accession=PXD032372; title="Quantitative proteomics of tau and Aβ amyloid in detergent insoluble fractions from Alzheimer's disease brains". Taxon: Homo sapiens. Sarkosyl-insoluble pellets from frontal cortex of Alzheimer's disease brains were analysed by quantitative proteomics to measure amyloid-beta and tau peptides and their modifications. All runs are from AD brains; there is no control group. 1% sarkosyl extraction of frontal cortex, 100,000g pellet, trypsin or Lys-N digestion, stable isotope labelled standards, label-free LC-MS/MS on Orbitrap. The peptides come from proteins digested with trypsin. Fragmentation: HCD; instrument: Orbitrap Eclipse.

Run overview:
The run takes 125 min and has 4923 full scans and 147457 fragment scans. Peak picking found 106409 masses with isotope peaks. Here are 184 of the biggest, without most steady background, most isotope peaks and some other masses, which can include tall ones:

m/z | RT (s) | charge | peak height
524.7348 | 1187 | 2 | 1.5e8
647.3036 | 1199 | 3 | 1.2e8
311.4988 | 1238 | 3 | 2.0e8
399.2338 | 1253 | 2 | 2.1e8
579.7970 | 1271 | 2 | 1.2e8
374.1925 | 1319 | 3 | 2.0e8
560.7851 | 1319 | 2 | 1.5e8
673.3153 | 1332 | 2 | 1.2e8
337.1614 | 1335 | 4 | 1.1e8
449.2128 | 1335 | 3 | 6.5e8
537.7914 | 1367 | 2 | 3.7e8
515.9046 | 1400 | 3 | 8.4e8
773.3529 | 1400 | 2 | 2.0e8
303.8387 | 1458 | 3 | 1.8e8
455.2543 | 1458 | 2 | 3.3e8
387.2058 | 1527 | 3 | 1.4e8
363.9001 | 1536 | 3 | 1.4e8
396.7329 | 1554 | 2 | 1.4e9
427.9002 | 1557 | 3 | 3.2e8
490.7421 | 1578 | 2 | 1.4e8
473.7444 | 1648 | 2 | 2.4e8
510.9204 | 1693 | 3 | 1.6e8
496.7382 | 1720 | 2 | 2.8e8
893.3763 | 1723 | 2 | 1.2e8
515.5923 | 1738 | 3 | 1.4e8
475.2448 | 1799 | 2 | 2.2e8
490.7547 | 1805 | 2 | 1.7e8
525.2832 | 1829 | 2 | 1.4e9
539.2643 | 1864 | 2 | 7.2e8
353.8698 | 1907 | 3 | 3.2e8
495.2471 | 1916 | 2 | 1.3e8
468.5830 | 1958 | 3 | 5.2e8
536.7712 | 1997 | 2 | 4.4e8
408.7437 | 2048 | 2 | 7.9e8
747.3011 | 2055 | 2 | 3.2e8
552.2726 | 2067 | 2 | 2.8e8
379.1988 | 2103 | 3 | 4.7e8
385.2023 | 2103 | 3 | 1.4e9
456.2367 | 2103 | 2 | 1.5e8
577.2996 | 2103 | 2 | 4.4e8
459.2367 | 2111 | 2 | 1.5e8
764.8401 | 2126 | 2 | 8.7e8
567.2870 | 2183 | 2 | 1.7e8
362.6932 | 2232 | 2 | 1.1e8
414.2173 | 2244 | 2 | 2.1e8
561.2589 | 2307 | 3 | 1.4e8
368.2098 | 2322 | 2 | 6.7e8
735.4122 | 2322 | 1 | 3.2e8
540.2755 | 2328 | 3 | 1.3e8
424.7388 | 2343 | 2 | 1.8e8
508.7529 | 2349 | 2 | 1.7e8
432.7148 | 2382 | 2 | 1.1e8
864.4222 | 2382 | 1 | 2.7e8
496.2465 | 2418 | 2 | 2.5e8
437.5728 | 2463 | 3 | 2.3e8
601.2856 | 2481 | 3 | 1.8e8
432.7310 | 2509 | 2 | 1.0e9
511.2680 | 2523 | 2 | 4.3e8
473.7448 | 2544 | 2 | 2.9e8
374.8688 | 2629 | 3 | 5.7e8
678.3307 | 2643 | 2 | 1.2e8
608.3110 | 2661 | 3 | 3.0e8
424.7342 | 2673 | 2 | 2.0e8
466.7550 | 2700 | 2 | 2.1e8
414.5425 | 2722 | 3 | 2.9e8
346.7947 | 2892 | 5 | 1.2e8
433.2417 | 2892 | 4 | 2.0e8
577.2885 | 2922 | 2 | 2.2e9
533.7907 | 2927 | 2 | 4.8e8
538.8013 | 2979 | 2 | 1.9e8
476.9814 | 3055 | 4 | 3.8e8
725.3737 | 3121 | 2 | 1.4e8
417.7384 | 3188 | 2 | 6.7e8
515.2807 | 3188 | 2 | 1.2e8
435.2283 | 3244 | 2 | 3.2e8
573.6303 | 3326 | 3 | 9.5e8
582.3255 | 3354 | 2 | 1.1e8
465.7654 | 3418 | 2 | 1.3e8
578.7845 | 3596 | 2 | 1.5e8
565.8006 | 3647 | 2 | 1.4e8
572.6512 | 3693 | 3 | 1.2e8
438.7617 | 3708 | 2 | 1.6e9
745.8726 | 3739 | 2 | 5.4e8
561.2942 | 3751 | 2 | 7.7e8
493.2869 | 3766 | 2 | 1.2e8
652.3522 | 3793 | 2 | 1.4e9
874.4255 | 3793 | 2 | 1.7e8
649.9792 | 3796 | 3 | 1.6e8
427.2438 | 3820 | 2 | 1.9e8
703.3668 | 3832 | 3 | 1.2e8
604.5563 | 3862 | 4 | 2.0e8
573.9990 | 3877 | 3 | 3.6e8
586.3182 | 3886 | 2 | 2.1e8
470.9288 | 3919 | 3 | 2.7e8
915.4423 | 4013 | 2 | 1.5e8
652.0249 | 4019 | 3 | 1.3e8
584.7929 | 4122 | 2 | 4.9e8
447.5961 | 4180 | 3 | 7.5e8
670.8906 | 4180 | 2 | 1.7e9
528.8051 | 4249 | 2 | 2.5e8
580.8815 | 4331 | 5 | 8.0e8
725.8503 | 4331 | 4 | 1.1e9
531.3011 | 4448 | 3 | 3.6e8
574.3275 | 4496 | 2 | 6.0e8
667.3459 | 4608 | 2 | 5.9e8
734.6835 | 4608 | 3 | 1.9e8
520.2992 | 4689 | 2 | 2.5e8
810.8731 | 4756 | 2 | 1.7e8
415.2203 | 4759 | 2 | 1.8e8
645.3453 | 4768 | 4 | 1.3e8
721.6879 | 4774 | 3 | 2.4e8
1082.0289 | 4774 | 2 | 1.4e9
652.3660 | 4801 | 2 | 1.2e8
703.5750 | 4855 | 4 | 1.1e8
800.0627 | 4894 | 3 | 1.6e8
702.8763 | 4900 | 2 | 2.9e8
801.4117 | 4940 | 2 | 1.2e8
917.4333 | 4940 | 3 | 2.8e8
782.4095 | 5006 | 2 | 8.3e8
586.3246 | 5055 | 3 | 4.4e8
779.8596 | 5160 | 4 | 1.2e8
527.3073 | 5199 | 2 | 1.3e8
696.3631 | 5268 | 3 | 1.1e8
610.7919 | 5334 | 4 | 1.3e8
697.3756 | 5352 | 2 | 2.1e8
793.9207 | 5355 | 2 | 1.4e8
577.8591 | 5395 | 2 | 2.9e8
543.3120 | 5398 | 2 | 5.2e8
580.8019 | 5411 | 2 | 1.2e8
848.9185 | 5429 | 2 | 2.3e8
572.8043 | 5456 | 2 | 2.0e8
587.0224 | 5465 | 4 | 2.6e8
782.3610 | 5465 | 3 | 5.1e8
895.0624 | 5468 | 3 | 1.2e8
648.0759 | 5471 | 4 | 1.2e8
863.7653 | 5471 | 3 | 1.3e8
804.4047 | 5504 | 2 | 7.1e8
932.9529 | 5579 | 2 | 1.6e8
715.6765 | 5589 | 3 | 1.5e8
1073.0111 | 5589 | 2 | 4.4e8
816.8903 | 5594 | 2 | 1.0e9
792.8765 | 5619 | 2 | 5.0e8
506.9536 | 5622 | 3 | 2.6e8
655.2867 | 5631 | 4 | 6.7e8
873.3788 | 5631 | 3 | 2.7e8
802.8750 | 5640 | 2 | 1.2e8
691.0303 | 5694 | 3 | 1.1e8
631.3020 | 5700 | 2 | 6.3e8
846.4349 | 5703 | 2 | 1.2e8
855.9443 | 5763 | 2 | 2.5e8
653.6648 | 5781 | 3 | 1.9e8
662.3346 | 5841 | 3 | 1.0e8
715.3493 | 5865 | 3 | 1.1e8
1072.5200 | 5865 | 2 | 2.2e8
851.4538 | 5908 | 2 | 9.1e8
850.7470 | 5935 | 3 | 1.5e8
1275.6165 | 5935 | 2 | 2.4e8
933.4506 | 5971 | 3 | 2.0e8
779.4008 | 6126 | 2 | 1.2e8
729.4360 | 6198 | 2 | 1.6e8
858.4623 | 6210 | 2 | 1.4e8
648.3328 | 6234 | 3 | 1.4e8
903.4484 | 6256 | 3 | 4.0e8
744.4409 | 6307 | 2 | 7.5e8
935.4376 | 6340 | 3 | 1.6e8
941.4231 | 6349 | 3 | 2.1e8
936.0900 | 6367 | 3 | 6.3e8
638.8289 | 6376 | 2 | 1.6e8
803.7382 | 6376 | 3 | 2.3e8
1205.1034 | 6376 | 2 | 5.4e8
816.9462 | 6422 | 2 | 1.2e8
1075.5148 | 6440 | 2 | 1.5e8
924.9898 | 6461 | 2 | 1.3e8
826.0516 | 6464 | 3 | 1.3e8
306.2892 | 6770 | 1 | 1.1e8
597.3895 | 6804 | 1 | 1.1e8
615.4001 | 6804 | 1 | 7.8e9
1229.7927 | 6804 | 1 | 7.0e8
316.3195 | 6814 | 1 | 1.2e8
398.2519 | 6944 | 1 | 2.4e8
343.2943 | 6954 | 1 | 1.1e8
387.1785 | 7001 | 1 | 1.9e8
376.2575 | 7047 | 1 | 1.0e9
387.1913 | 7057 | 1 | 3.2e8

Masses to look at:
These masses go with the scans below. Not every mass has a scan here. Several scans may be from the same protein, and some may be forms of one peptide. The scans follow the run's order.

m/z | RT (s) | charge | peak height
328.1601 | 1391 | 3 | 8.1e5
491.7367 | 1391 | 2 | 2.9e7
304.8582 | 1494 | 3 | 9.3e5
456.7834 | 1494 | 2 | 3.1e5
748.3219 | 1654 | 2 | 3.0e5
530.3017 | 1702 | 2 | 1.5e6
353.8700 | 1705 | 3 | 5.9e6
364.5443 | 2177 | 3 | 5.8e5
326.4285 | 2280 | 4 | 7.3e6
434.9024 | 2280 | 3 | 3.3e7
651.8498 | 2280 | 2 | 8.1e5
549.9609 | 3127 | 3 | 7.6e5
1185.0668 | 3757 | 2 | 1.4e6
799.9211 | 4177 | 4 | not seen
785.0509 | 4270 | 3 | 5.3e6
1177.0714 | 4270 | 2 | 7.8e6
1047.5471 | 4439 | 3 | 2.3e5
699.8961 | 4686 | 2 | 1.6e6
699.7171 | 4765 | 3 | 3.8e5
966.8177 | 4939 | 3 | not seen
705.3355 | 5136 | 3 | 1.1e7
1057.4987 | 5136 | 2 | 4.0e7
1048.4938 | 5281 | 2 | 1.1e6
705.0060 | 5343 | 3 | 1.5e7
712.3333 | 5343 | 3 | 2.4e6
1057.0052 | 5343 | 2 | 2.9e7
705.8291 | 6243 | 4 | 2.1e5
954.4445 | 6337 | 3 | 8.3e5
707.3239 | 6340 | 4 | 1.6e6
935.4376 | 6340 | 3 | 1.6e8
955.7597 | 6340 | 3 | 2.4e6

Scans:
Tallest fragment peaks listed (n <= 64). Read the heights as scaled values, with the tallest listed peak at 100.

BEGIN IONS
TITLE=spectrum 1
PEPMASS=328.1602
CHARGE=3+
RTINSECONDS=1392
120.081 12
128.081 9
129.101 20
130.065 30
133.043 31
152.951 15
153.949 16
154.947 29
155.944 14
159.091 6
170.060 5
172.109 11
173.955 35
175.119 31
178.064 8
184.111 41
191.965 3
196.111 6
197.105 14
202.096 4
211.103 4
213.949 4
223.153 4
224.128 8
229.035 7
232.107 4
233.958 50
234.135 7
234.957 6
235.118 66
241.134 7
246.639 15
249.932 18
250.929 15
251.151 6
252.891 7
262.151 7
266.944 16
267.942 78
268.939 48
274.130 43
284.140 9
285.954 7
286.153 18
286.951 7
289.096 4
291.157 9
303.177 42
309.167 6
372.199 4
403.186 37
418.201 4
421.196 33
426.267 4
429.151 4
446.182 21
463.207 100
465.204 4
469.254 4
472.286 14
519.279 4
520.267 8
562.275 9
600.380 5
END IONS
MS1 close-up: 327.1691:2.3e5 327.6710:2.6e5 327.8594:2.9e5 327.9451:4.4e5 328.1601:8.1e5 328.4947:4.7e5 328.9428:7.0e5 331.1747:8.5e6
Best candidate: HPWVC(+57.02)QR (0.99)
Protein: Calcium/calmodulin-dependent protein kinase type II subunit beta (CAMK2B, Q13554) (or a close relative)
Peaks accounted for:
- 133.043: imm(C(cam))
- 159.091: imm(W)
- 175.119: y1
- 202.096: b3-H2O^2
- 211.103: b3^2
- 232.107: y3^2
- 235.118: b2
- 286.153: y2-NH3
- 303.177: y2
- 403.186: b3-H2O
- 421.196: b3
- 446.182: y3-NH3
- 463.207: y3
- 520.267: b4
- 562.275: y4

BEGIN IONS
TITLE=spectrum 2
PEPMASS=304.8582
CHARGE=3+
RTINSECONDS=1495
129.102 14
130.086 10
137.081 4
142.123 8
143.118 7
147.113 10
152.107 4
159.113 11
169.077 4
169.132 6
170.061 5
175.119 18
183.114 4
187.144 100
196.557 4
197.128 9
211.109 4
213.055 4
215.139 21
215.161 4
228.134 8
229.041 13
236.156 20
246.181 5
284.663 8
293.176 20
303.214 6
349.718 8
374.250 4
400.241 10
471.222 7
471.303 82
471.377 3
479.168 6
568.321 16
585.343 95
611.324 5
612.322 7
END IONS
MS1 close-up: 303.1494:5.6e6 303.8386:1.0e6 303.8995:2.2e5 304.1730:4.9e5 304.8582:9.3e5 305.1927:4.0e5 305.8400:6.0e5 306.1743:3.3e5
Best candidate: LTINPAKR (0.99)
Protein: Calcium/calmodulin-dependent protein kinase type II subunit beta (CAMK2B, Q13554) (or a close relative)
Peaks accounted for:
- 175.119: y1
- 187.144: a2
- 197.128: b2-H2O
- 215.139: b2
- 228.134: int(IN)
- 236.156: y4^2
- 284.663: y5-NH3^2
- 293.176: y5^2
- 303.214: y2
- 349.718: y6^2
- 374.250: y3
- 400.241: y7^2
- 471.303: y4
- 568.321: y5-NH3
- 585.343: y5

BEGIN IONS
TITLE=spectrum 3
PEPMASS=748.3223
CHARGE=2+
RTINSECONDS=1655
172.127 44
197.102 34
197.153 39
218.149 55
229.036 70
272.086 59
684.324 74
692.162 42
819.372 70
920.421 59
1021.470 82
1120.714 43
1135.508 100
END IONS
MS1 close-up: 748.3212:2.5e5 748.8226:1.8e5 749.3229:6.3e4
Best candidate: SDSANTTIEDEDAK (0.90)
Protein: Calcium/calmodulin-dependent protein kinase type II subunit beta (CAMK2B, Q13554)
Peaks accounted for:
- 218.149: y2
- 272.086: b3-H2O
- 819.372: y7
- 920.421: y8
- 1021.470: y9
- 1135.508: y10

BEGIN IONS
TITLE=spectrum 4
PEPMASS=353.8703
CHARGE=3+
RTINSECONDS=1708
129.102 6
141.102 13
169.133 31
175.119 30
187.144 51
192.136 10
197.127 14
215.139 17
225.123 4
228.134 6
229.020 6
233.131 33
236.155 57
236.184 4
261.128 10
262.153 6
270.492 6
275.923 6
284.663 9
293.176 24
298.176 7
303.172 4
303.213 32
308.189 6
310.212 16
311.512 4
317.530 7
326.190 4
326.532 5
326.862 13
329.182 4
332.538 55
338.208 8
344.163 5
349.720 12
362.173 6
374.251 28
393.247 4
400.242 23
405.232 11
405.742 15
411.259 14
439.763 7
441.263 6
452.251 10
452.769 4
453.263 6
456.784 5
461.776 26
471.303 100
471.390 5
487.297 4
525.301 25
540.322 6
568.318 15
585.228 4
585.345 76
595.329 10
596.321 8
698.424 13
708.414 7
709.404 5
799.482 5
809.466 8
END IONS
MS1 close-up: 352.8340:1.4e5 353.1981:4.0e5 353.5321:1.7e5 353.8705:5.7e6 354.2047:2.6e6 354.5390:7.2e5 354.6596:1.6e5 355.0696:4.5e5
Compared with scan 2, the neutral mass is about 147.04 Da heavier. The peaks in common include scan 2's y2, y3, y4, y4^2, y5, y5^2, y6^2 and y7^2. Shifted by that mass: scan 2's b2 to 362.173 (b3 here).
Best candidate: M(+15.99)LTINPAKR (0.99)
Protein: Calcium/calmodulin-dependent protein kinase type II subunit beta (CAMK2B, Q13554) (or a close relative)
Peaks accounted for:
- 175.119: y1
- 187.144: int(LT-CO)
- 197.127: b2-CH4SO
- 215.139: int(LT)
- 228.134: int(IN)
- 233.131: a2
- 236.155: y4^2
- 261.128: b2
- 284.663: y5-NH3^2
- 293.176: y5^2
- 298.176: b3-CH4SO
- 303.213: y2
- 329.182: int(TIN)
- 332.538: precursor-CH4SO^3
- 344.163: b3-H2O
- 349.720: y6^2
- 362.173: b3
- 374.251: y3
- 400.242: y7^2
- 411.259: b4-CH4SO
- 456.784: y8^2
- 471.303: y4
- 525.301: b5-CH4SO
- 568.318: y5-NH3
- 585.345: y5
- 698.424: y6
- 799.482: y7

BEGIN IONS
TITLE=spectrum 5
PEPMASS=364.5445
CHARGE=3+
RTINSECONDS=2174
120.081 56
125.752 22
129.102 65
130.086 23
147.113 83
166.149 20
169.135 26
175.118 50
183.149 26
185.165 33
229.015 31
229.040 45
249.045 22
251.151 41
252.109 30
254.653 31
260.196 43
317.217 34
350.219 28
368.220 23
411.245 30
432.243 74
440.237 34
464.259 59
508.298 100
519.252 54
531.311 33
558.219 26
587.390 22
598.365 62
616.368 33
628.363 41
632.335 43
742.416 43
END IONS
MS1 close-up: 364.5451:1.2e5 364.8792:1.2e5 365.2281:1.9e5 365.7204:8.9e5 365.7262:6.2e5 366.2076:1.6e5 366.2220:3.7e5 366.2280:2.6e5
Best candidate: VIHNPVDGIK (0.99)
Protein: Calcium/calmodulin-dependent protein kinase type II subunit beta (CAMK2B, Q13554)
Peaks accounted for:
- 129.102: y1-H2O
- 130.086: y1-NH3
- 147.113: y1
- 185.165: a2
- 260.196: y2
- 317.217: y3
- 350.219: b3
- 432.243: y4
- 440.237: y8^2
- 464.259: b4
- 531.311: y5
- 628.363: y6

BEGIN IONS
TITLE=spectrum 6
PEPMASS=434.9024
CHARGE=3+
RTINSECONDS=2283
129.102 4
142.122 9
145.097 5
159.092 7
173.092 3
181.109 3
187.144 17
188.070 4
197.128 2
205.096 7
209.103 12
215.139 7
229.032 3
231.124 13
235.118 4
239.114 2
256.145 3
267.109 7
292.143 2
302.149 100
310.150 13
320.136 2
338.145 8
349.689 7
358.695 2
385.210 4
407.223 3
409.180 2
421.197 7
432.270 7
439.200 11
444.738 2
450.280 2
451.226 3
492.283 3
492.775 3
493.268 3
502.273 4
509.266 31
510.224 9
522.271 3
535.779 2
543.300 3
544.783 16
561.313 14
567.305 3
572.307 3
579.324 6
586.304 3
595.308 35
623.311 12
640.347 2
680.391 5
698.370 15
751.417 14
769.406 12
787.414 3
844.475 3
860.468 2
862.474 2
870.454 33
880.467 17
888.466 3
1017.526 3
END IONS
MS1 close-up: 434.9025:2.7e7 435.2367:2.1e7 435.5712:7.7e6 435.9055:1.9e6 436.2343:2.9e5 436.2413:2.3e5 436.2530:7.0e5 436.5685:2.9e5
Best candidate: ITAHEALKHPW (0.99)
Protein: Calcium/calmodulin-dependent protein kinase type II subunit beta (CAMK2B, Q13554)
Peaks accounted for:
- 145.097: int(TA-CO)
- 159.092: imm(W)
- 173.092: int(TA)
- 181.109: int(AH-CO)
- 187.144: a2
- 197.128: b2-H2O
- 205.096: y1
- 209.103: int(AH)
- 215.139: b2
- 235.118: int(HP)
- 239.114: int(HE-CO)
- 267.109: int(HE)
- 302.149: y2
- 310.150: int(TAH)
- 320.136: int(AHE-H2O)
- 338.145: int(AHE)
- 409.180: int(AHEA)
- 421.197: y3-H2O
- 450.280: int(ALKH)
- 451.226: int(HEAL)
- 509.266: y8^2
- 535.779: y9-H2O^2
- 544.783: y9^2
- 567.305: y4
- 586.304: y10-H2O^2
- 595.308: y10^2
- 623.311: b6
- 680.391: y5
- 751.417: y6
- 880.467: y7
- 1017.526: y8

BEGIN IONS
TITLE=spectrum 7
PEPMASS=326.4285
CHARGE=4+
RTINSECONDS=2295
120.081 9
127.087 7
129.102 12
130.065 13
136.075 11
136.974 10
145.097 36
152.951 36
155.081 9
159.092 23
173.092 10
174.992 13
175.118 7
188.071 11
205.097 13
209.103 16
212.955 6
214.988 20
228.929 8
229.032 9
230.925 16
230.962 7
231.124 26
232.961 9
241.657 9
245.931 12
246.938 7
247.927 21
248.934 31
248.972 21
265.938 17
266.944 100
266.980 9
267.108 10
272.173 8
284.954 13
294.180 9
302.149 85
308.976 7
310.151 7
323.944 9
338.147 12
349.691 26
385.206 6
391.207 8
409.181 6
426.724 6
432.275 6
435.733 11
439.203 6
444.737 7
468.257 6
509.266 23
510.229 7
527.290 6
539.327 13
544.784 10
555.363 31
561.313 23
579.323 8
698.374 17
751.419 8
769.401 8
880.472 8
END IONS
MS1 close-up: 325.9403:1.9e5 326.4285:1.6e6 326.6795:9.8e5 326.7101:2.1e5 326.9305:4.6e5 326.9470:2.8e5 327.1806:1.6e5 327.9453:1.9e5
The same neutral mass as scan 6, at another charge and at about the same time. Recurring here: scan 6's y1, y2, y6, y7, y8^2 and y9^2.
Best candidate: ITAHEALKHPW (0.99)
Protein: Calcium/calmodulin-dependent protein kinase type II subunit beta (CAMK2B, Q13554)
Peaks accounted for:
- 159.092: imm(W)
- 205.097: y1
- 302.149: y2
- 439.203: y3
- 509.266: y8^2
- 544.784: y9^2
- 751.419: y6
- 880.472: y7

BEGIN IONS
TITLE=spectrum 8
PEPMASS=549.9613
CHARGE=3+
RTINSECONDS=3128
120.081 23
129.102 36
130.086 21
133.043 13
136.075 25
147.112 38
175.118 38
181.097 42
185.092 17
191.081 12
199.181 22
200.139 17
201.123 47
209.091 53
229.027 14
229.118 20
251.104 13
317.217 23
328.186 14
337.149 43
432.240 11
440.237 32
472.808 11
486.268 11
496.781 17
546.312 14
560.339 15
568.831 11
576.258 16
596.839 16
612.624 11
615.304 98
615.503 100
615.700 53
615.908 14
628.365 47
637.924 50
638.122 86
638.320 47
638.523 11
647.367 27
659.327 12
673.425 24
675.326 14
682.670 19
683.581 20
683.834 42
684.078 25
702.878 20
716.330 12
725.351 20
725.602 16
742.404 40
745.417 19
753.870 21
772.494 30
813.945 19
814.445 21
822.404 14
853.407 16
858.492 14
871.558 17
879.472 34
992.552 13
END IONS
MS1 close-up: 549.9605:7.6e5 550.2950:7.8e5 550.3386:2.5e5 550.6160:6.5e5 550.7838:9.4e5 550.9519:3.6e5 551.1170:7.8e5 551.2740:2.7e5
Relative to scan 5, this peptide measures about 556.25 Da heavier. Shared peaks include scan 5's y1, y3, y4, y6 and y8^2.
Best candidate: EPQTTVIHNPVDGIK (0.99)
Protein: Calcium/calmodulin-dependent protein kinase type II subunit beta (CAMK2B, Q13554)
Peaks accounted for:
- 129.102: y1-H2O
- 130.086: y1-NH3
- 147.112: y1
- 209.091: b2-H2O
- 317.217: y3
- 337.149: b3-H2O
- 432.240: y4
- 440.237: y8^2
- 496.781: y9^2
- 546.312: y10^2
- 596.839: y11^2
- 628.365: y6
- 638.320: b6-H2O
- 647.367: y12^2
- 702.878: y13-NH3^2
- 742.404: y7
- 879.472: y8
- 992.552: y9
Apparently also in the isolation window: DIVVLGVEKK/2 at m/z 550.34, with b2 229.118, b3 328.186, y5 560.339, y6 673.425, y7 772.494, y8 871.558

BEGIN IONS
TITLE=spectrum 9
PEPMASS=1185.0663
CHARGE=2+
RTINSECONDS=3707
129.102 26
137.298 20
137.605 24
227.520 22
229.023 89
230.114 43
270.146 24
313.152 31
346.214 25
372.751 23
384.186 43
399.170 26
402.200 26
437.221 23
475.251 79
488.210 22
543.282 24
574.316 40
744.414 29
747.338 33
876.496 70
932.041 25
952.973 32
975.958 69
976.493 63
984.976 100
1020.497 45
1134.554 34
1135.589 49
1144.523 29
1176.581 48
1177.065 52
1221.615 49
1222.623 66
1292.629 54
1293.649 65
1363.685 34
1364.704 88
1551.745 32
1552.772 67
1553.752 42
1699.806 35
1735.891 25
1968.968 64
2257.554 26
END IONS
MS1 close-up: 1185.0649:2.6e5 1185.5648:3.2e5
Best candidate: QTTAPATM(+15.99)STAASGTTMGLVEQAK (0.90)
Protein: Calcium/calmodulin-dependent protein kinase type II subunit beta (CAMK2B, Q13554)
Peaks accounted for:
- 129.102: y1-H2O
- 230.114: b2
- 270.146: int(TAP)
- 313.152: b3-H2O
- 346.214: y3
- 384.186: b4-H2O
- 402.200: b4
- 475.251: y4
- 574.316: y5
- 744.414: y7
- 975.958: y20-NH3^2
- 1221.615: y12
- 1222.623: y12 M+1
- 1292.629: y13
- 1363.685: y14
- 1551.745: y16

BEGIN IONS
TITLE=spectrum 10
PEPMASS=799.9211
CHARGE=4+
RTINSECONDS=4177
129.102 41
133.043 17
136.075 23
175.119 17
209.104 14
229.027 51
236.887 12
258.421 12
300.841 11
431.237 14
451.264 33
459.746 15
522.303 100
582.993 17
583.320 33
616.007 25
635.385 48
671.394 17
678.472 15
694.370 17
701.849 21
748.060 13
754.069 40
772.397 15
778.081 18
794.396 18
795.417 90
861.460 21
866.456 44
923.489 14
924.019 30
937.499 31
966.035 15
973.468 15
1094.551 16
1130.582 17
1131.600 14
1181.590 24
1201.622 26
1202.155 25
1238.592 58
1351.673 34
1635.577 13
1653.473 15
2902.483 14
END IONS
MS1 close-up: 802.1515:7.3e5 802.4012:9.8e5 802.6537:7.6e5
Best candidate: unknown

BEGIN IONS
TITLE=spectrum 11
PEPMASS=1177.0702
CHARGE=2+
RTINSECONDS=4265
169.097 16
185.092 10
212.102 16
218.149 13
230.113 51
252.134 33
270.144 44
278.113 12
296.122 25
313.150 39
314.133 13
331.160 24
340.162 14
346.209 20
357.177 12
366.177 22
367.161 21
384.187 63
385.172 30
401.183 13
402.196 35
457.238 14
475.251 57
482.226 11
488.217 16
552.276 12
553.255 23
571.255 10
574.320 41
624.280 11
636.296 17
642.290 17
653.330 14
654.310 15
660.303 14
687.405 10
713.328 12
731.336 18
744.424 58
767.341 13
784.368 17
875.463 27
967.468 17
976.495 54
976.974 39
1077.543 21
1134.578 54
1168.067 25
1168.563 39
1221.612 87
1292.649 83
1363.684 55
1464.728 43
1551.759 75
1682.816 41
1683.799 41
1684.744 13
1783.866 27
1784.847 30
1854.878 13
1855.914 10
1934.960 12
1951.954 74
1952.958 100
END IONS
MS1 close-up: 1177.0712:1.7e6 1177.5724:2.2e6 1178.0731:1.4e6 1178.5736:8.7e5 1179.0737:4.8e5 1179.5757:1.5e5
Against scan 9, the neutral mass is about 15.99 Da lighter. Recurring here: scan 9's y3, y4, y5, y7, y12, y13, y14 and y16.
Best candidate: QTTAPATMSTAASGTTMGLVEQAK (0.99)
Protein: Calcium/calmodulin-dependent protein kinase type II subunit beta (CAMK2B, Q13554)
Peaks accounted for:
- 169.097: int(AP)
- 212.102: b2-H2O
- 218.149: y2
- 230.113: b2
- 252.134: int(TAP-H2O)
- 270.144: int(TAP)
- 313.150: b3-H2O
- 314.133: b3-NH3
- 331.160: b3
- 346.209: y3
- 357.177: int(VEQ)
- 384.187: b4-H2O
- 385.172: b4-NH3
- 401.183: int(PATM)
- 402.196: b4
- 457.238: y4-H2O
- 475.251: y4
- 482.226: b5-NH3
- 488.217: int(PATMS)
- 552.276: b6-H2O
- 553.255: b6-NH3
- 574.320: y5
- 653.330: b7-H2O
- 654.310: b7-NH3
- 687.405: y6
- 744.424: y7
- 784.368: b8-H2O
- 875.463: y8
- 967.468: y20-H2O^2
- 976.495: y9
- 1077.543: y10
- 1134.578: y11
- 1168.067: precursor-H2O^2
- 1168.563: precursor-NH3^2
- 1221.612: y12
- 1292.649: y13
- 1363.684: y14
- 1464.728: y15
- 1551.759: y16
- 1682.816: y17
- 1783.866: y18
- 1854.878: y19
- 1951.954: y20
- 1952.958: y20 M+1

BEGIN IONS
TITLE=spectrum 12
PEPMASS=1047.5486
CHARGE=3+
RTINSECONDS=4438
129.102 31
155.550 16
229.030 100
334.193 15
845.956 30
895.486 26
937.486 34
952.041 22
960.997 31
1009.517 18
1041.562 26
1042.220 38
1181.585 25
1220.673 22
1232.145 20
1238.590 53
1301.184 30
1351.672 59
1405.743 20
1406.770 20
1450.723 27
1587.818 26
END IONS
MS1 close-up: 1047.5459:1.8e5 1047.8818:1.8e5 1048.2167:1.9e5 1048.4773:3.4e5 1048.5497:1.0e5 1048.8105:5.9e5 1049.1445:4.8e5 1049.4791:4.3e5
Best candidate: N(+0.98)SKPIHTTILNPHVHVIGEDAAC(+57.02)IAYIR (0.75) or NSKPIHTTILN(+0.98)PHVHVIGEDAAC(+57.02)IAYIR (0.05)
The fragments leave the site open.
Protein: Calcium/calmodulin-dependent protein kinase type II subunit beta (CAMK2B, Q13554) (or a close relative), if the peptide is right
Peaks accounted for (top candidate):
- 845.956: b15^2
- 895.486: b16^2
- 937.486: y8
- 952.041: b17^2
- 960.997: y17^2
- 1009.517: y18-NH3^2
- 1041.562: precursor-H2O^3
- 1181.585: y10
- 1220.673: b11
- 1232.145: y22^2
- 1238.590: y11
- 1301.184: b24-H2O^2
- 1351.672: y12
- 1405.743: y25^2
- 1450.723: y13
- 1587.818: y14

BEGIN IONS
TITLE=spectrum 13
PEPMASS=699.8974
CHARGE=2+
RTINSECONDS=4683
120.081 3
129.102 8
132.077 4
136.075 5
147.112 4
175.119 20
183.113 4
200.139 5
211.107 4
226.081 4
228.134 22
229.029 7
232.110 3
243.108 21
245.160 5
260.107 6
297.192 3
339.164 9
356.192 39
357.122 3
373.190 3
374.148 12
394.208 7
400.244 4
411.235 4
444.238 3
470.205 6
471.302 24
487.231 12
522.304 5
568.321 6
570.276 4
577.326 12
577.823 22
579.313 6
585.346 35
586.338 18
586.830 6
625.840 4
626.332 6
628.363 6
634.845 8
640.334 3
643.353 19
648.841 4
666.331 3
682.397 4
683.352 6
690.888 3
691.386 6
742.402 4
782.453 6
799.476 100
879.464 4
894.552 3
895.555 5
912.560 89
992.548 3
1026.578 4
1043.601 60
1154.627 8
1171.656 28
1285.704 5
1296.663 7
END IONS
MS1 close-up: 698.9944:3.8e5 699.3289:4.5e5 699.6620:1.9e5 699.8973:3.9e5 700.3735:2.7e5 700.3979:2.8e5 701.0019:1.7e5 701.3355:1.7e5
Relative to scan 2, the neutral mass is about 486.23 Da heavier. The peaks in common include scan 2's y1, y4, y5 and y7^2.
Best candidate: INQMLTINPAKR (0.99)
Protein: Calcium/calmodulin-dependent protein kinase type II subunit beta (CAMK2B, Q13554) (or a close relative)
Peaks accounted for:
- 175.119: y1
- 200.139: a2
- 211.107: b2-NH3
- 228.134: b2
- 232.110: int(QM-CO)
- 243.108: int(NQ)
- 260.107: int(QM)
- 297.192: int(PAK)
- 339.164: b3-NH3
- 356.192: b3
- 373.190: int(QML)
- 374.148: int(NQM)
- 400.244: y7^2
- 411.235: int(NPAK)
- 470.205: b4-NH3
- 471.302: y4
- 487.231: b4
- 522.304: y9^2
- 568.321: y5-NH3
- 577.326: y10-H2O^2
- 577.823: y10-NH3^2
- 585.346: y5
- 586.338: y10^2
- 634.845: y11-NH3^2
- 643.353: y11^2
- 683.352: b6-H2O
- 690.888: precursor-H2O^2
- 691.386: precursor-NH3^2
- 782.453: y7-NH3
- 799.476: y7
- 894.552: y8-H2O
- 912.560: y8
- 1026.578: y9-NH3
- 1043.601: y9
- 1154.627: y10-NH3
- 1171.656: y10
- 1285.704: y11

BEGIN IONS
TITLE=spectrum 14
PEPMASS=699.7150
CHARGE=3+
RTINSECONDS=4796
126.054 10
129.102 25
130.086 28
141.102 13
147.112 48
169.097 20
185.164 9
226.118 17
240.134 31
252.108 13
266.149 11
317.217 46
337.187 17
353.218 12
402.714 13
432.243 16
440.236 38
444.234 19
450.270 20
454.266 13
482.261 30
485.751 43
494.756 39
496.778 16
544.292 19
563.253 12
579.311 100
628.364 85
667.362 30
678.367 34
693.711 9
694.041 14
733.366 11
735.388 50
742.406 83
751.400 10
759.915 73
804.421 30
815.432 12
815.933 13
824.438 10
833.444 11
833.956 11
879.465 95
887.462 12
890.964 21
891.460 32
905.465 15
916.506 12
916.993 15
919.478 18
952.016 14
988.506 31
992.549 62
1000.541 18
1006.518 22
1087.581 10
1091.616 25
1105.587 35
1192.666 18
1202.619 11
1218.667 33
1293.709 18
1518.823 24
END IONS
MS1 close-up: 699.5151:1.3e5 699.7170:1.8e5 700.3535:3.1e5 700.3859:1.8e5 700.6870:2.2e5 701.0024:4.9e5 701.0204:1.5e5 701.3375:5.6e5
Relative to scan 8, the neutral mass is about 449.26 Da heavier. The peaks in common include scan 8's y3, y4, y6, y7, y8, y8^2, y9 and y9^2.
Best candidate: PPAALEPQTTVIHNPVDGIK (0.99)
Protein: Calcium/calmodulin-dependent protein kinase type II subunit beta (CAMK2B, Q13554)
Peaks accounted for:
- 129.102: y1-H2O
- 130.086: y1-NH3
- 141.102: int(PA-CO)
- 147.112: y1
- 169.097: int(PA)
- 226.118: int(PQ)
- 240.134: int(PAA)
- 252.108: int(HN)
- 266.149: b3
- 317.217: y3
- 337.187: b4
- 353.218: int(PAAL)
- 432.243: y4
- 440.236: y8^2
- 450.270: b5
- 482.261: int(PAALE)
- 496.778: y9^2
- 579.311: b6
- 628.364: y6
- 667.362: y19^3
- 678.367: b13^2
- 693.711: precursor-H2O^3
- 694.041: precursor-NH3^3
- 735.388: b14^2
- 742.406: y7
- 751.400: y14-NH3^2
- 759.915: y14^2
- 804.421: b8
- 815.432: y15-H2O^2
- 815.933: y15-H2O^2 M+1
- 824.438: y15^2
- 833.444: b16^2
- 879.465: y8
- 887.462: b9-H2O
- 890.964: b17^2
- 891.460: b17^2 M+1
- 905.465: b9
- 919.478: b18^2
- 952.016: y18^2
- 988.506: b10-H2O
- 992.549: y9
- 1000.541: y19^2
- 1006.518: b10
- 1087.581: b11-H2O
- 1091.616: y10
- 1105.587: b11
- 1192.666: y11
- 1218.667: b12
- 1293.709: y12
- 1518.823: y14

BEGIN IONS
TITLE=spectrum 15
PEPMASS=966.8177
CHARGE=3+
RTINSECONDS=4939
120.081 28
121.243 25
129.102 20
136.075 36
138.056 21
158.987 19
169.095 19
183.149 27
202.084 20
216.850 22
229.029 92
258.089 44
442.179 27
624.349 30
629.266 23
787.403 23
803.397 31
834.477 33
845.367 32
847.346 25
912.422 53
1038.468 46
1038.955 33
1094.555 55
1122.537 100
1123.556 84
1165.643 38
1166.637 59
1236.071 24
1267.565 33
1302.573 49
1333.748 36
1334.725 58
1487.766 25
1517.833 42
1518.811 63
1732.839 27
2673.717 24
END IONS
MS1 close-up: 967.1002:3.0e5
Best candidate: RGSGAPEAEGPLPC(+57.02)PSPAPFSPLPAPSPR at M+2 (0.90)
Protein: Calcium/calmodulin-dependent protein kinase type II subunit beta (CAMK2B, Q13554)
Peaks accounted for:
- 120.081: imm(F)
- 202.084: int(GSG)
- 442.179: int(PC(+57.02)PS)
- 624.349: y6
- 834.477: y8
- 912.422: b10
- 1122.537: b12
- 1165.643: y11
- 1166.637: y11 M+1
- 1333.748: y13
- 1517.833: y15

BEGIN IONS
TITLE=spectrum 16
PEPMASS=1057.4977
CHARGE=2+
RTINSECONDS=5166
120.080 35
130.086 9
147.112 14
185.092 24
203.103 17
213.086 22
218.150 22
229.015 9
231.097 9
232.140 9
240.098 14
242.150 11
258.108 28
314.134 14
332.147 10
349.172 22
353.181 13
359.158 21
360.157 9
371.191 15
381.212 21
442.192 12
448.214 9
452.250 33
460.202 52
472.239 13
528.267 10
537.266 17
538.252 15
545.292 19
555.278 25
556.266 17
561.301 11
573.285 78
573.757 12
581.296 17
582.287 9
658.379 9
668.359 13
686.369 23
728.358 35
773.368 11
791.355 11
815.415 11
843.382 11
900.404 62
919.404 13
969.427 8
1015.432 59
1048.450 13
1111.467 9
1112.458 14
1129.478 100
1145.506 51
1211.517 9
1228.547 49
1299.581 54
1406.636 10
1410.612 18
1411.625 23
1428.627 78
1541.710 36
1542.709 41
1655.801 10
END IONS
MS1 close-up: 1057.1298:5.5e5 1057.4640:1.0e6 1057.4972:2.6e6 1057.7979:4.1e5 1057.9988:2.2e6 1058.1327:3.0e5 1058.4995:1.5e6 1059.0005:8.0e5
Best candidate: TTEQLIEAVNN(+0.98)GDFEAYAK (0.99)
Protein: Calcium/calmodulin-dependent protein kinase type II subunit beta (CAMK2B, Q13554)
Peaks accounted for:
- 120.080: imm(F)
- 130.086: y1-NH3
- 147.112: y1
- 185.092: b2-H2O
- 203.103: b2
- 213.086: int(TE-H2O)
- 218.150: y2
- 231.097: int(TE)
- 240.098: int(EQ-H2O)
- 242.150: int(QL)
- 258.108: int(EQ)
- 314.134: b3-H2O
- 332.147: b3
- 353.181: int(EQL-H2O)
- 359.158: int(TEQ)
- 371.191: int(EQL)
- 381.212: y3
- 442.192: b4-H2O
- 452.250: y4
- 460.202: b4
- 472.239: int(TEQL)
- 545.292: a5
- 555.278: b5-H2O
- 556.266: b5-NH3
- 573.285: b5
- 581.296: y5
- 658.379: a6
- 668.359: b6-H2O
- 686.369: b6
- 728.358: y6
- 815.415: b7
- 843.382: y7
- 900.404: y8
- 1015.432: y9
- 1111.467: y10-H2O
- 1112.458: y10-NH3
- 1129.478: y10
- 1211.517: y11-NH3
- 1228.547: y11
- 1299.581: y12
- 1410.612: y13-H2O
- 1411.625: y13-H2O M+1
- 1428.627: y13
- 1541.710: y14
- 1542.709: y14 M+1

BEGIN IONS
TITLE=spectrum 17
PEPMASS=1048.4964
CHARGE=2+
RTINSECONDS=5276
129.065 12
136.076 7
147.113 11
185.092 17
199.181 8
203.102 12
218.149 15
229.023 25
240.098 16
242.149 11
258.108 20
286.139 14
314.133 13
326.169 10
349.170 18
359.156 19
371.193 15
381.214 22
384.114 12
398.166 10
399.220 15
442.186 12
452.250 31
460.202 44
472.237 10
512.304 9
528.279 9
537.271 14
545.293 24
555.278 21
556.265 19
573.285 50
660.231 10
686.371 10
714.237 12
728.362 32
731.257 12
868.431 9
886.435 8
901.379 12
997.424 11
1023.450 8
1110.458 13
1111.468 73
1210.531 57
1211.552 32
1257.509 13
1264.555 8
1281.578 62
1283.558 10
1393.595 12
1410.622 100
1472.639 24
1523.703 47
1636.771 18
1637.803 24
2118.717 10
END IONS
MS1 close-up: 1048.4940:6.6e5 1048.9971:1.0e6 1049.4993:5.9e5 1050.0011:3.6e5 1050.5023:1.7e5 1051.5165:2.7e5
Against scan 16, the neutral mass is about 18.00 Da lighter. Recurring here: that scan's b4, b5, b6, y1, y2, y3, y4 and y6. Shifted by that mass: scan 16's y9 to 997.424, y10 to 1111.468, y11 to 1210.531, y12 to 1281.578, y13 to 1410.622.
Best candidate: TTEQLIEAVNN(-17.03)GDFEAYAK (0.55) or TTEQLIEAVN(-17.03)NGDFEAYAK (0.20)
The fragments leave the site open.
Protein: Calcium/calmodulin-dependent protein kinase type II subunit beta (CAMK2B, Q13554), if the peptide is right
Peaks accounted for (top candidate):
- 136.076: imm(Y)
- 147.113: y1
- 185.092: b2-H2O
- 203.102: b2
- 218.149: y2
- 240.098: int(EQ-H2O)
- 242.149: int(QL)
- 258.108: int(EQ)
- 314.133: b3-H2O
- 359.156: int(TEQ)
- 371.193: int(EQL)
- 381.214: y3
- 384.114: int(NN(-17.03)GD)
- 442.186: b4-H2O
- 452.250: y4
- 460.202: b4
- 472.237: int(TEQL)
- 545.293: a5
- 555.278: b5-H2O
- 556.265: b5-NH3
- 573.285: b5
- 686.371: b6
- 728.362: y6
- 868.431: b8-H2O
- 886.435: b8
- 997.424: y9
- 1111.468: y10
- 1210.531: y11
- 1264.555: y12-NH3
- 1281.578: y12
- 1393.595: y13-NH3
- 1410.622: y13
- 1523.703: y14
- 1636.771: y15

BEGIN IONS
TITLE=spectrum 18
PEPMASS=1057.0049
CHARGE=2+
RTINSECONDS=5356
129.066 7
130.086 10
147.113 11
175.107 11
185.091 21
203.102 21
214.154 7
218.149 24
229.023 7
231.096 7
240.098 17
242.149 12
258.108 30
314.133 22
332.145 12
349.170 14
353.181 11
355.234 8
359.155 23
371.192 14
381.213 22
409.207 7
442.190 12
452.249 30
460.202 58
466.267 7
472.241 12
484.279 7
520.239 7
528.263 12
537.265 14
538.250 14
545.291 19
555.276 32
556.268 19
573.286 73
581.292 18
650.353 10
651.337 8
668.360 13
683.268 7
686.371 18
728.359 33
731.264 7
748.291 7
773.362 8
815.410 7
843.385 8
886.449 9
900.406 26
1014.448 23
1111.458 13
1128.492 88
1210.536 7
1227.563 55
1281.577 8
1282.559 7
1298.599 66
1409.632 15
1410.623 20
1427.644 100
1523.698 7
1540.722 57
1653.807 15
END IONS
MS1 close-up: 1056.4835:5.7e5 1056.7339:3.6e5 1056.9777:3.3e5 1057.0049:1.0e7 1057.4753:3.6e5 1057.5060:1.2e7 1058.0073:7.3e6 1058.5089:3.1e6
Compared with scan 16, the neutral mass is about 0.99 Da lighter. The peaks in common include that scan's y1, y2, y3, y4, y5, y6, y7 and y8. Moved by the same mass: that scan's y9 to 1014.448, y10 to 1128.492, y11 to 1227.563, y12 to 1298.599, y13 to 1427.644.
Best candidate: TTEQLIEAVNNGDFEAYAK (0.99)
Protein: Calcium/calmodulin-dependent protein kinase type II subunit beta (CAMK2B, Q13554)
Peaks accounted for:
- 130.086: y1-NH3
- 147.113: y1
- 175.107: a2
- 185.091: b2-H2O
- 203.102: b2
- 214.154: int(QL-CO)
- 218.149: y2
- 231.096: int(TE)
- 240.098: int(EQ-H2O)
- 242.149: int(QL)
- 258.108: int(EQ)
- 314.133: b3-H2O
- 332.145: b3
- 353.181: int(EQL-H2O)
- 355.234: int(QLI)
- 359.155: int(TEQ)
- 371.192: int(EQL)
- 381.213: y3
- 442.190: b4-H2O
- 452.249: y4
- 460.202: b4
- 472.241: int(TEQL)
- 545.291: a5
- 555.276: b5-H2O
- 573.286: b5
- 581.292: y5
- 668.360: b6-H2O
- 686.371: b6
- 728.359: y6
- 815.410: b7
- 843.385: y7
- 886.449: b8
- 900.406: y8
- 1014.448: y9
- 1111.458: y10-NH3
- 1128.492: y10
- 1210.536: y11-NH3
- 1227.563: y11
- 1281.577: y12-NH3
- 1298.599: y12
- 1409.632: y13-H2O
- 1410.623: y13-NH3
- 1427.644: y13
- 1523.698: y14-NH3
- 1540.722: y14
- 1653.807: y15

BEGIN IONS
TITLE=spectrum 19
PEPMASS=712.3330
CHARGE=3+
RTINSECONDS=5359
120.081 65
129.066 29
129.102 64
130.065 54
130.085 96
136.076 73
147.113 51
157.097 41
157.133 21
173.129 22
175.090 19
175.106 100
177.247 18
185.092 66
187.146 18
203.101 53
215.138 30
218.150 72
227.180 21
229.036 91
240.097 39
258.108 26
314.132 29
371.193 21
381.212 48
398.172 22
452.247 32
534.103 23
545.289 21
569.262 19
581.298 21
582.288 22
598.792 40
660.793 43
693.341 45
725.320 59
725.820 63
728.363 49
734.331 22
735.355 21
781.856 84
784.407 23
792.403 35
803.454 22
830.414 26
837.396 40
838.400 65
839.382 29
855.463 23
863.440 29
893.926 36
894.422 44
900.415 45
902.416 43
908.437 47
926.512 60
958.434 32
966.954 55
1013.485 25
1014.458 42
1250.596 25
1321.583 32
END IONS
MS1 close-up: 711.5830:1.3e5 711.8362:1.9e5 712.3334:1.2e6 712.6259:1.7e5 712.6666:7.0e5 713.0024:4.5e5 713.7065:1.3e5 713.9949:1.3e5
Relative to scan 18, this peptide measures about 21.98 Da heavier. Recurring here: scan 18's y1, y2, y3, y4, y5, y6, y8 and y9. Shifted by that mass: scan 18's b7 to 837.396, b8 to 908.437.
Best candidate: TTEQLIEAVNNGDFEAYAK plus a sodium ion in place of a proton (+21.982 Da), site not determined (0.90)
Protein: Calcium/calmodulin-dependent protein kinase type II subunit beta (CAMK2B, Q13554)
Peaks accounted for:
- 120.081: imm(F)
- 129.102: y1-H2O
- 130.085: y1-NH3
- 136.076: imm(Y)
- 147.113: y1
- 175.106: a2
- 185.092: b2-H2O
- 203.101: b2
- 218.150: y2
- 240.097: int(EQ-H2O)
- 258.108: int(EQ)
- 314.132: b3-H2O
- 371.193: int(EQL)
- 381.212: y3
- 452.247: y4
- 581.298: y5
- 725.320: y13^2
- 725.820: y13^2 M+1
- 728.363: y6
- 781.856: y14^2
- 837.396: b7
- 838.400: y15^2
- 893.926: y16-NH3^2
- 894.422: y16-NH3^2 M+1
- 900.415: y8
- 902.416: y16^2
- 908.437: b8
- 958.434: y17-NH3^2
- 966.954: y17^2
- 1014.458: y9

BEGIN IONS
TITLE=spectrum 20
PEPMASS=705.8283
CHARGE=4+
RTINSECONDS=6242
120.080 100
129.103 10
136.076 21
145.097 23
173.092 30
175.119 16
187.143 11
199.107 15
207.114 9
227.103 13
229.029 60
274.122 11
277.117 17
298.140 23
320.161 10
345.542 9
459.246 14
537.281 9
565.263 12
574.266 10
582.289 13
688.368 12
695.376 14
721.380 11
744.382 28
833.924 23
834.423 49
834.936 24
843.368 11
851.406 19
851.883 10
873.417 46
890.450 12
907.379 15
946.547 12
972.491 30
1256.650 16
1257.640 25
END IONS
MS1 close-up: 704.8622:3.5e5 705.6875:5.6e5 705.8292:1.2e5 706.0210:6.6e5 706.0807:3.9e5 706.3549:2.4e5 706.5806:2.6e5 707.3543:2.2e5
Best candidate: IC(+57.02)DPGLTSFEPEALGNLVEGM(+15.99)DFHR (0.60)
Protein: Calcium/calmodulin-dependent protein kinase type II subunit beta (CAMK2B, Q13554), if the peptide is right
Peaks accounted for:
- 120.080: imm(F)
- 175.119: y1
- 274.122: b2
- 298.140: int(PEA)
- 459.246: y3
- 582.289: int(PEALGN)
- 907.379: y7

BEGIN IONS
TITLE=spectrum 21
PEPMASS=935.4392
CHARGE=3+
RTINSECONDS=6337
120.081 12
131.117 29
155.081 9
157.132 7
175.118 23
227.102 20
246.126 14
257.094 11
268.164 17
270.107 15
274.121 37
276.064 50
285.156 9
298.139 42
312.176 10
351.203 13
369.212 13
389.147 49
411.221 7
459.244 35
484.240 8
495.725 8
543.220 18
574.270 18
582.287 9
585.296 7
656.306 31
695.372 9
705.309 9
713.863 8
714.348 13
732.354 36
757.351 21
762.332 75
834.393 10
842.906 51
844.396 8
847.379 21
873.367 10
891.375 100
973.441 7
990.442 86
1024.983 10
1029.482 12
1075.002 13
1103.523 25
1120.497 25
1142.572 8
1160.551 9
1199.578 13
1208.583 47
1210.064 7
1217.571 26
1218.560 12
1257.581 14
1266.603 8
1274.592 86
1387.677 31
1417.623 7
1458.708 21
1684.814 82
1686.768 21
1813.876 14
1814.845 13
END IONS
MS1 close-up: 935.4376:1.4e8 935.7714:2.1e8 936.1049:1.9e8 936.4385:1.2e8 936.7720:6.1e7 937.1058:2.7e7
Best candidate: IC(+57.02)DPGLTSFEPEALGNLVEGMDFHR (0.99)
Protein: Calcium/calmodulin-dependent protein kinase type II subunit beta (CAMK2B, Q13554)
Peaks accounted for:
- 120.081: imm(F)
- 155.081: int(PG)
- 175.118: y1
- 227.102: int(EP)
- 246.126: a2
- 268.164: int(PGL)
- 270.107: int(DPG)
- 274.121: b2
- 276.064: int(C(+57.02)D)
- 285.156: int(LGN)
- 298.139: int(PEA)
- 312.176: y2
- 369.212: int(PGLT)
- 389.147: b3
- 411.221: int(PEAL)
- 459.244: y3
- 495.725: y8^2
- 543.220: b5
- 574.270: y4
- 582.287: int(PEALGN)
- 656.306: b6
- 705.309: y5
- 757.351: b7
- 762.332: y6
- 834.393: y15-NH3^2
- 842.906: y15^2
- 844.396: y23^3
- 873.367: y7-H2O
- 891.375: y7
- 973.441: b9-H2O
- 990.442: y8
- 1075.002: y19^2
- 1103.523: y9
- 1120.497: b10
- 1208.583: y22^2
- 1274.592: y11
- 1387.677: y12
- 1417.623: b13
- 1458.708: y13
- 1684.814: y15
- 1814.845: b17

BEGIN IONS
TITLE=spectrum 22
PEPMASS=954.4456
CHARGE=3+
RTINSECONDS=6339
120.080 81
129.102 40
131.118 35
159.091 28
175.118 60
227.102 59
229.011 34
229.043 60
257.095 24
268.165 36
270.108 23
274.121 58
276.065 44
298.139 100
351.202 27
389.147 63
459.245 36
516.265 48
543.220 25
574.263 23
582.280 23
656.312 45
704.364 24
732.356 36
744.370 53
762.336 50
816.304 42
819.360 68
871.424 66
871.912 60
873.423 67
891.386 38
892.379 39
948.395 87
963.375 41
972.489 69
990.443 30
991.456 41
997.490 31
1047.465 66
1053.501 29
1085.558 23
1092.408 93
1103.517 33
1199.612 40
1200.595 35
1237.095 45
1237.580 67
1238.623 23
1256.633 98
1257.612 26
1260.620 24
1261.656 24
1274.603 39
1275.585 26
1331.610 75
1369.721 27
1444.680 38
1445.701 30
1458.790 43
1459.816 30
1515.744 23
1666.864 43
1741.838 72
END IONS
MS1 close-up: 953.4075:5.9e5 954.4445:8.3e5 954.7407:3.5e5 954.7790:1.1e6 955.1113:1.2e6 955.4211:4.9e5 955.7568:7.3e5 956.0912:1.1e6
Best candidate: IC(+57.02)DPGLTSFEPEALGNLVE(+57.02)GMDFHR (0.45) or IC(+57.02)DPGLTSFEPEALGNLVEGMDFH(+57.02)R (0.15) or IC(+57.02)DPGLTSFEPEALGNLVEGMD(+57.02)FHR (0.05)
The fragments leave the site open.
Protein: Calcium/calmodulin-dependent protein kinase type II subunit beta (CAMK2B, Q13554), if the peptide is right
Peaks accounted for (top candidate):
- 120.080: imm(F)
- 175.118: y1
- 268.165: int(PGL)
- 270.108: int(DPG)
- 274.121: b2
- 298.139: int(PEA)
- 389.147: b3
- 459.245: y3
- 543.220: b5
- 574.263: y4
- 656.312: b6
- 762.336: y6
- 871.424: y15^2
- 948.395: y7
- 991.456: b9
- 1047.465: y8
- 1103.517: y19^2
- 1237.095: y22^2
- 1274.603: y10
- 1331.610: y11
- 1444.680: y12
- 1515.744: y13
- 1741.838: y15

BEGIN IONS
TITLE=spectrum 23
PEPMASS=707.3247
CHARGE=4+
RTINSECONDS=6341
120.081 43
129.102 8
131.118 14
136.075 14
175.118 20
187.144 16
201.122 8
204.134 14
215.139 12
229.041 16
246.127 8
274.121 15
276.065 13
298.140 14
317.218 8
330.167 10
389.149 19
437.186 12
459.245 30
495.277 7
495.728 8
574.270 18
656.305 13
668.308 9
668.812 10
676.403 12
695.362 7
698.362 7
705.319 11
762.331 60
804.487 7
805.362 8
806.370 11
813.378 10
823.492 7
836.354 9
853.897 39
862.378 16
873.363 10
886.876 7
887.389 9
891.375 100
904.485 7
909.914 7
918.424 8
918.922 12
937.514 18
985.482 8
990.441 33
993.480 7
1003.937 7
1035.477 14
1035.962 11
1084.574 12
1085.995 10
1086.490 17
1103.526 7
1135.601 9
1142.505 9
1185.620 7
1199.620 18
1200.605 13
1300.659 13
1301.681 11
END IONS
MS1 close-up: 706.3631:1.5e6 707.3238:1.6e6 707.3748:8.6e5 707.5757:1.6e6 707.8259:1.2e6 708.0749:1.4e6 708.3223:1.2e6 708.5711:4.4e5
Compared with scan 21, the neutral mass is about 21.97 Da heavier. Shared peaks include that scan's y3, y4, y5, y6, y7, y8, y8^2 and y9. Shifted by that mass, divided by the ion's charge: scan 21's y15^2 to 853.897, y19^2 to 1085.995.
Best candidate: IC(+57.02)DPGLTSFEPEALGNLVEGMDFHR + a sodium ion in place of a proton (+21.982 Da) (site open) (0.90)
Protein: Calcium/calmodulin-dependent protein kinase type II subunit beta (CAMK2B, Q13554)
Peaks accounted for:
- 120.081: imm(F)
- 175.118: y1
- 187.144: int(LT-CO)
- 215.139: int(LT)
- 246.127: a2
- 274.121: b2
- 276.065: int(C(+57.02)D)
- 389.149: b3
- 437.186: y7-H2O^2
- 459.245: y3
- 495.728: y8^2
- 574.270: y4
- 656.305: b6
- 705.319: y5
- 762.331: y6
- 805.362: y14^2
- 813.378: y22^3
- 853.897: y15^2
- 873.363: y7-H2O
- 891.375: y7
- 909.914: y16-NH3^2
- 918.424: y16^2
- 918.922: y16^2 M+1
- 990.441: y8
- 1035.477: y18^2
- 1085.995: y19^2
- 1086.490: y9-NH3
- 1103.526: y9

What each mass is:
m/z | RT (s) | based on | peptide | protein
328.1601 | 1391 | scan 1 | HPWVC(+57.02)QR | CAMK2B (or a close relative)
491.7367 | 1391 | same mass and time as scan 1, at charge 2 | HPWVC(+57.02)QR | CAMK2B (or a close relative)
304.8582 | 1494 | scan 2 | LTINPAKR | CAMK2B (or a close relative)
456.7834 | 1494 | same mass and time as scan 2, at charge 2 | LTINPAKR | CAMK2B (or a close relative)
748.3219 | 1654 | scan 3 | SDSANTTIEDEDAK | CAMK2B
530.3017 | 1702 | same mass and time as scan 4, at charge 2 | M(+15.99)LTINPAKR | CAMK2B (or a close relative)
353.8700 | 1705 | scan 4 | M(+15.99)LTINPAKR | CAMK2B (or a close relative)
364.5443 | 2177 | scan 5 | VIHNPVDGIK | CAMK2B
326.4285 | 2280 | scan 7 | ITAHEALKHPW | CAMK2B
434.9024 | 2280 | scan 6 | ITAHEALKHPW | CAMK2B
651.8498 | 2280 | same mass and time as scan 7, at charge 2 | ITAHEALKHPW | CAMK2B
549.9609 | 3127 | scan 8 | EPQTTVIHNPVDGIK | CAMK2B
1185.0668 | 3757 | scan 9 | QTTAPATM(+15.99)STAASGTTMGLVEQAK | CAMK2B
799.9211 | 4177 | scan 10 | unknown | -
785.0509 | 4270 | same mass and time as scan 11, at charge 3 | QTTAPATMSTAASGTTMGLVEQAK | CAMK2B
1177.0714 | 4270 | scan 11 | QTTAPATMSTAASGTTMGLVEQAK | CAMK2B
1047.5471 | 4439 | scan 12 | N(+0.98)SKPIHTTILNPHVHVIGEDAAC(+57.02)IAYIR (uncertain) | CAMK2B (or a close relative), if the peptide is right
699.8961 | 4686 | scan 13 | INQMLTINPAKR | CAMK2B (or a close relative)
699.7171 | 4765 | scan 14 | PPAALEPQTTVIHNPVDGIK | CAMK2B
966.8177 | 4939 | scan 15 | RGSGAPEAEGPLPC(+57.02)PSPAPFSPLPAPSPR at M+2 | CAMK2B
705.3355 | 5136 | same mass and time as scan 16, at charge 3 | TTEQLIEAVNN(+0.98)GDFEAYAK | CAMK2B
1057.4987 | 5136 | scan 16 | TTEQLIEAVNN(+0.98)GDFEAYAK | CAMK2B
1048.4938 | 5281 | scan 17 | TTEQLIEAVNN(-17.03)GDFEAYAK (uncertain) | CAMK2B, if the peptide is right
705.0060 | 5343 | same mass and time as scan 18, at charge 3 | TTEQLIEAVNNGDFEAYAK | CAMK2B
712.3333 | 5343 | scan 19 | TTEQLIEAVNNGDFEAYAK with a sodium ion in place of a proton (+21.982 Da) (unlocalised) | CAMK2B
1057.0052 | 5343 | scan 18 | TTEQLIEAVNNGDFEAYAK | CAMK2B
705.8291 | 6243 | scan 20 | IC(+57.02)DPGLTSFEPEALGNLVEGM(+15.99)DFHR (uncertain) | CAMK2B, if the peptide is right
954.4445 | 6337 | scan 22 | IC(+57.02)DPGLTSFEPEALGNLVE(+57.02)GMDFHR (only a guess) | CAMK2B, if the peptide is right
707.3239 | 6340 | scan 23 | IC(+57.02)DPGLTSFEPEALGNLVEGMDFHR, carrying a sodium ion in place of a proton (+21.982 Da) at an undetermined site | CAMK2B
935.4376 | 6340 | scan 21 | IC(+57.02)DPGLTSFEPEALGNLVEGMDFHR | CAMK2B
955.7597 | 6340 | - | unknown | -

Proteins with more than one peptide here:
- Scans 1, 2, 3, 4, 5, 6, 7, 8, 9, 11, 13, 14, 15, 16, 18, 19, 21 and 23: 13 peptides of Calcium/calmodulin-dependent protein kinase type II subunit beta (CAMK2B, Q13554). These scans cover residues 249-275, 319-342, 373-392, 395-408, 421-449 and 541-584 of its 666 residues. 4 of the peptides could also come from a close relative. Scans 12, 17, 20 and 22 may belong here too.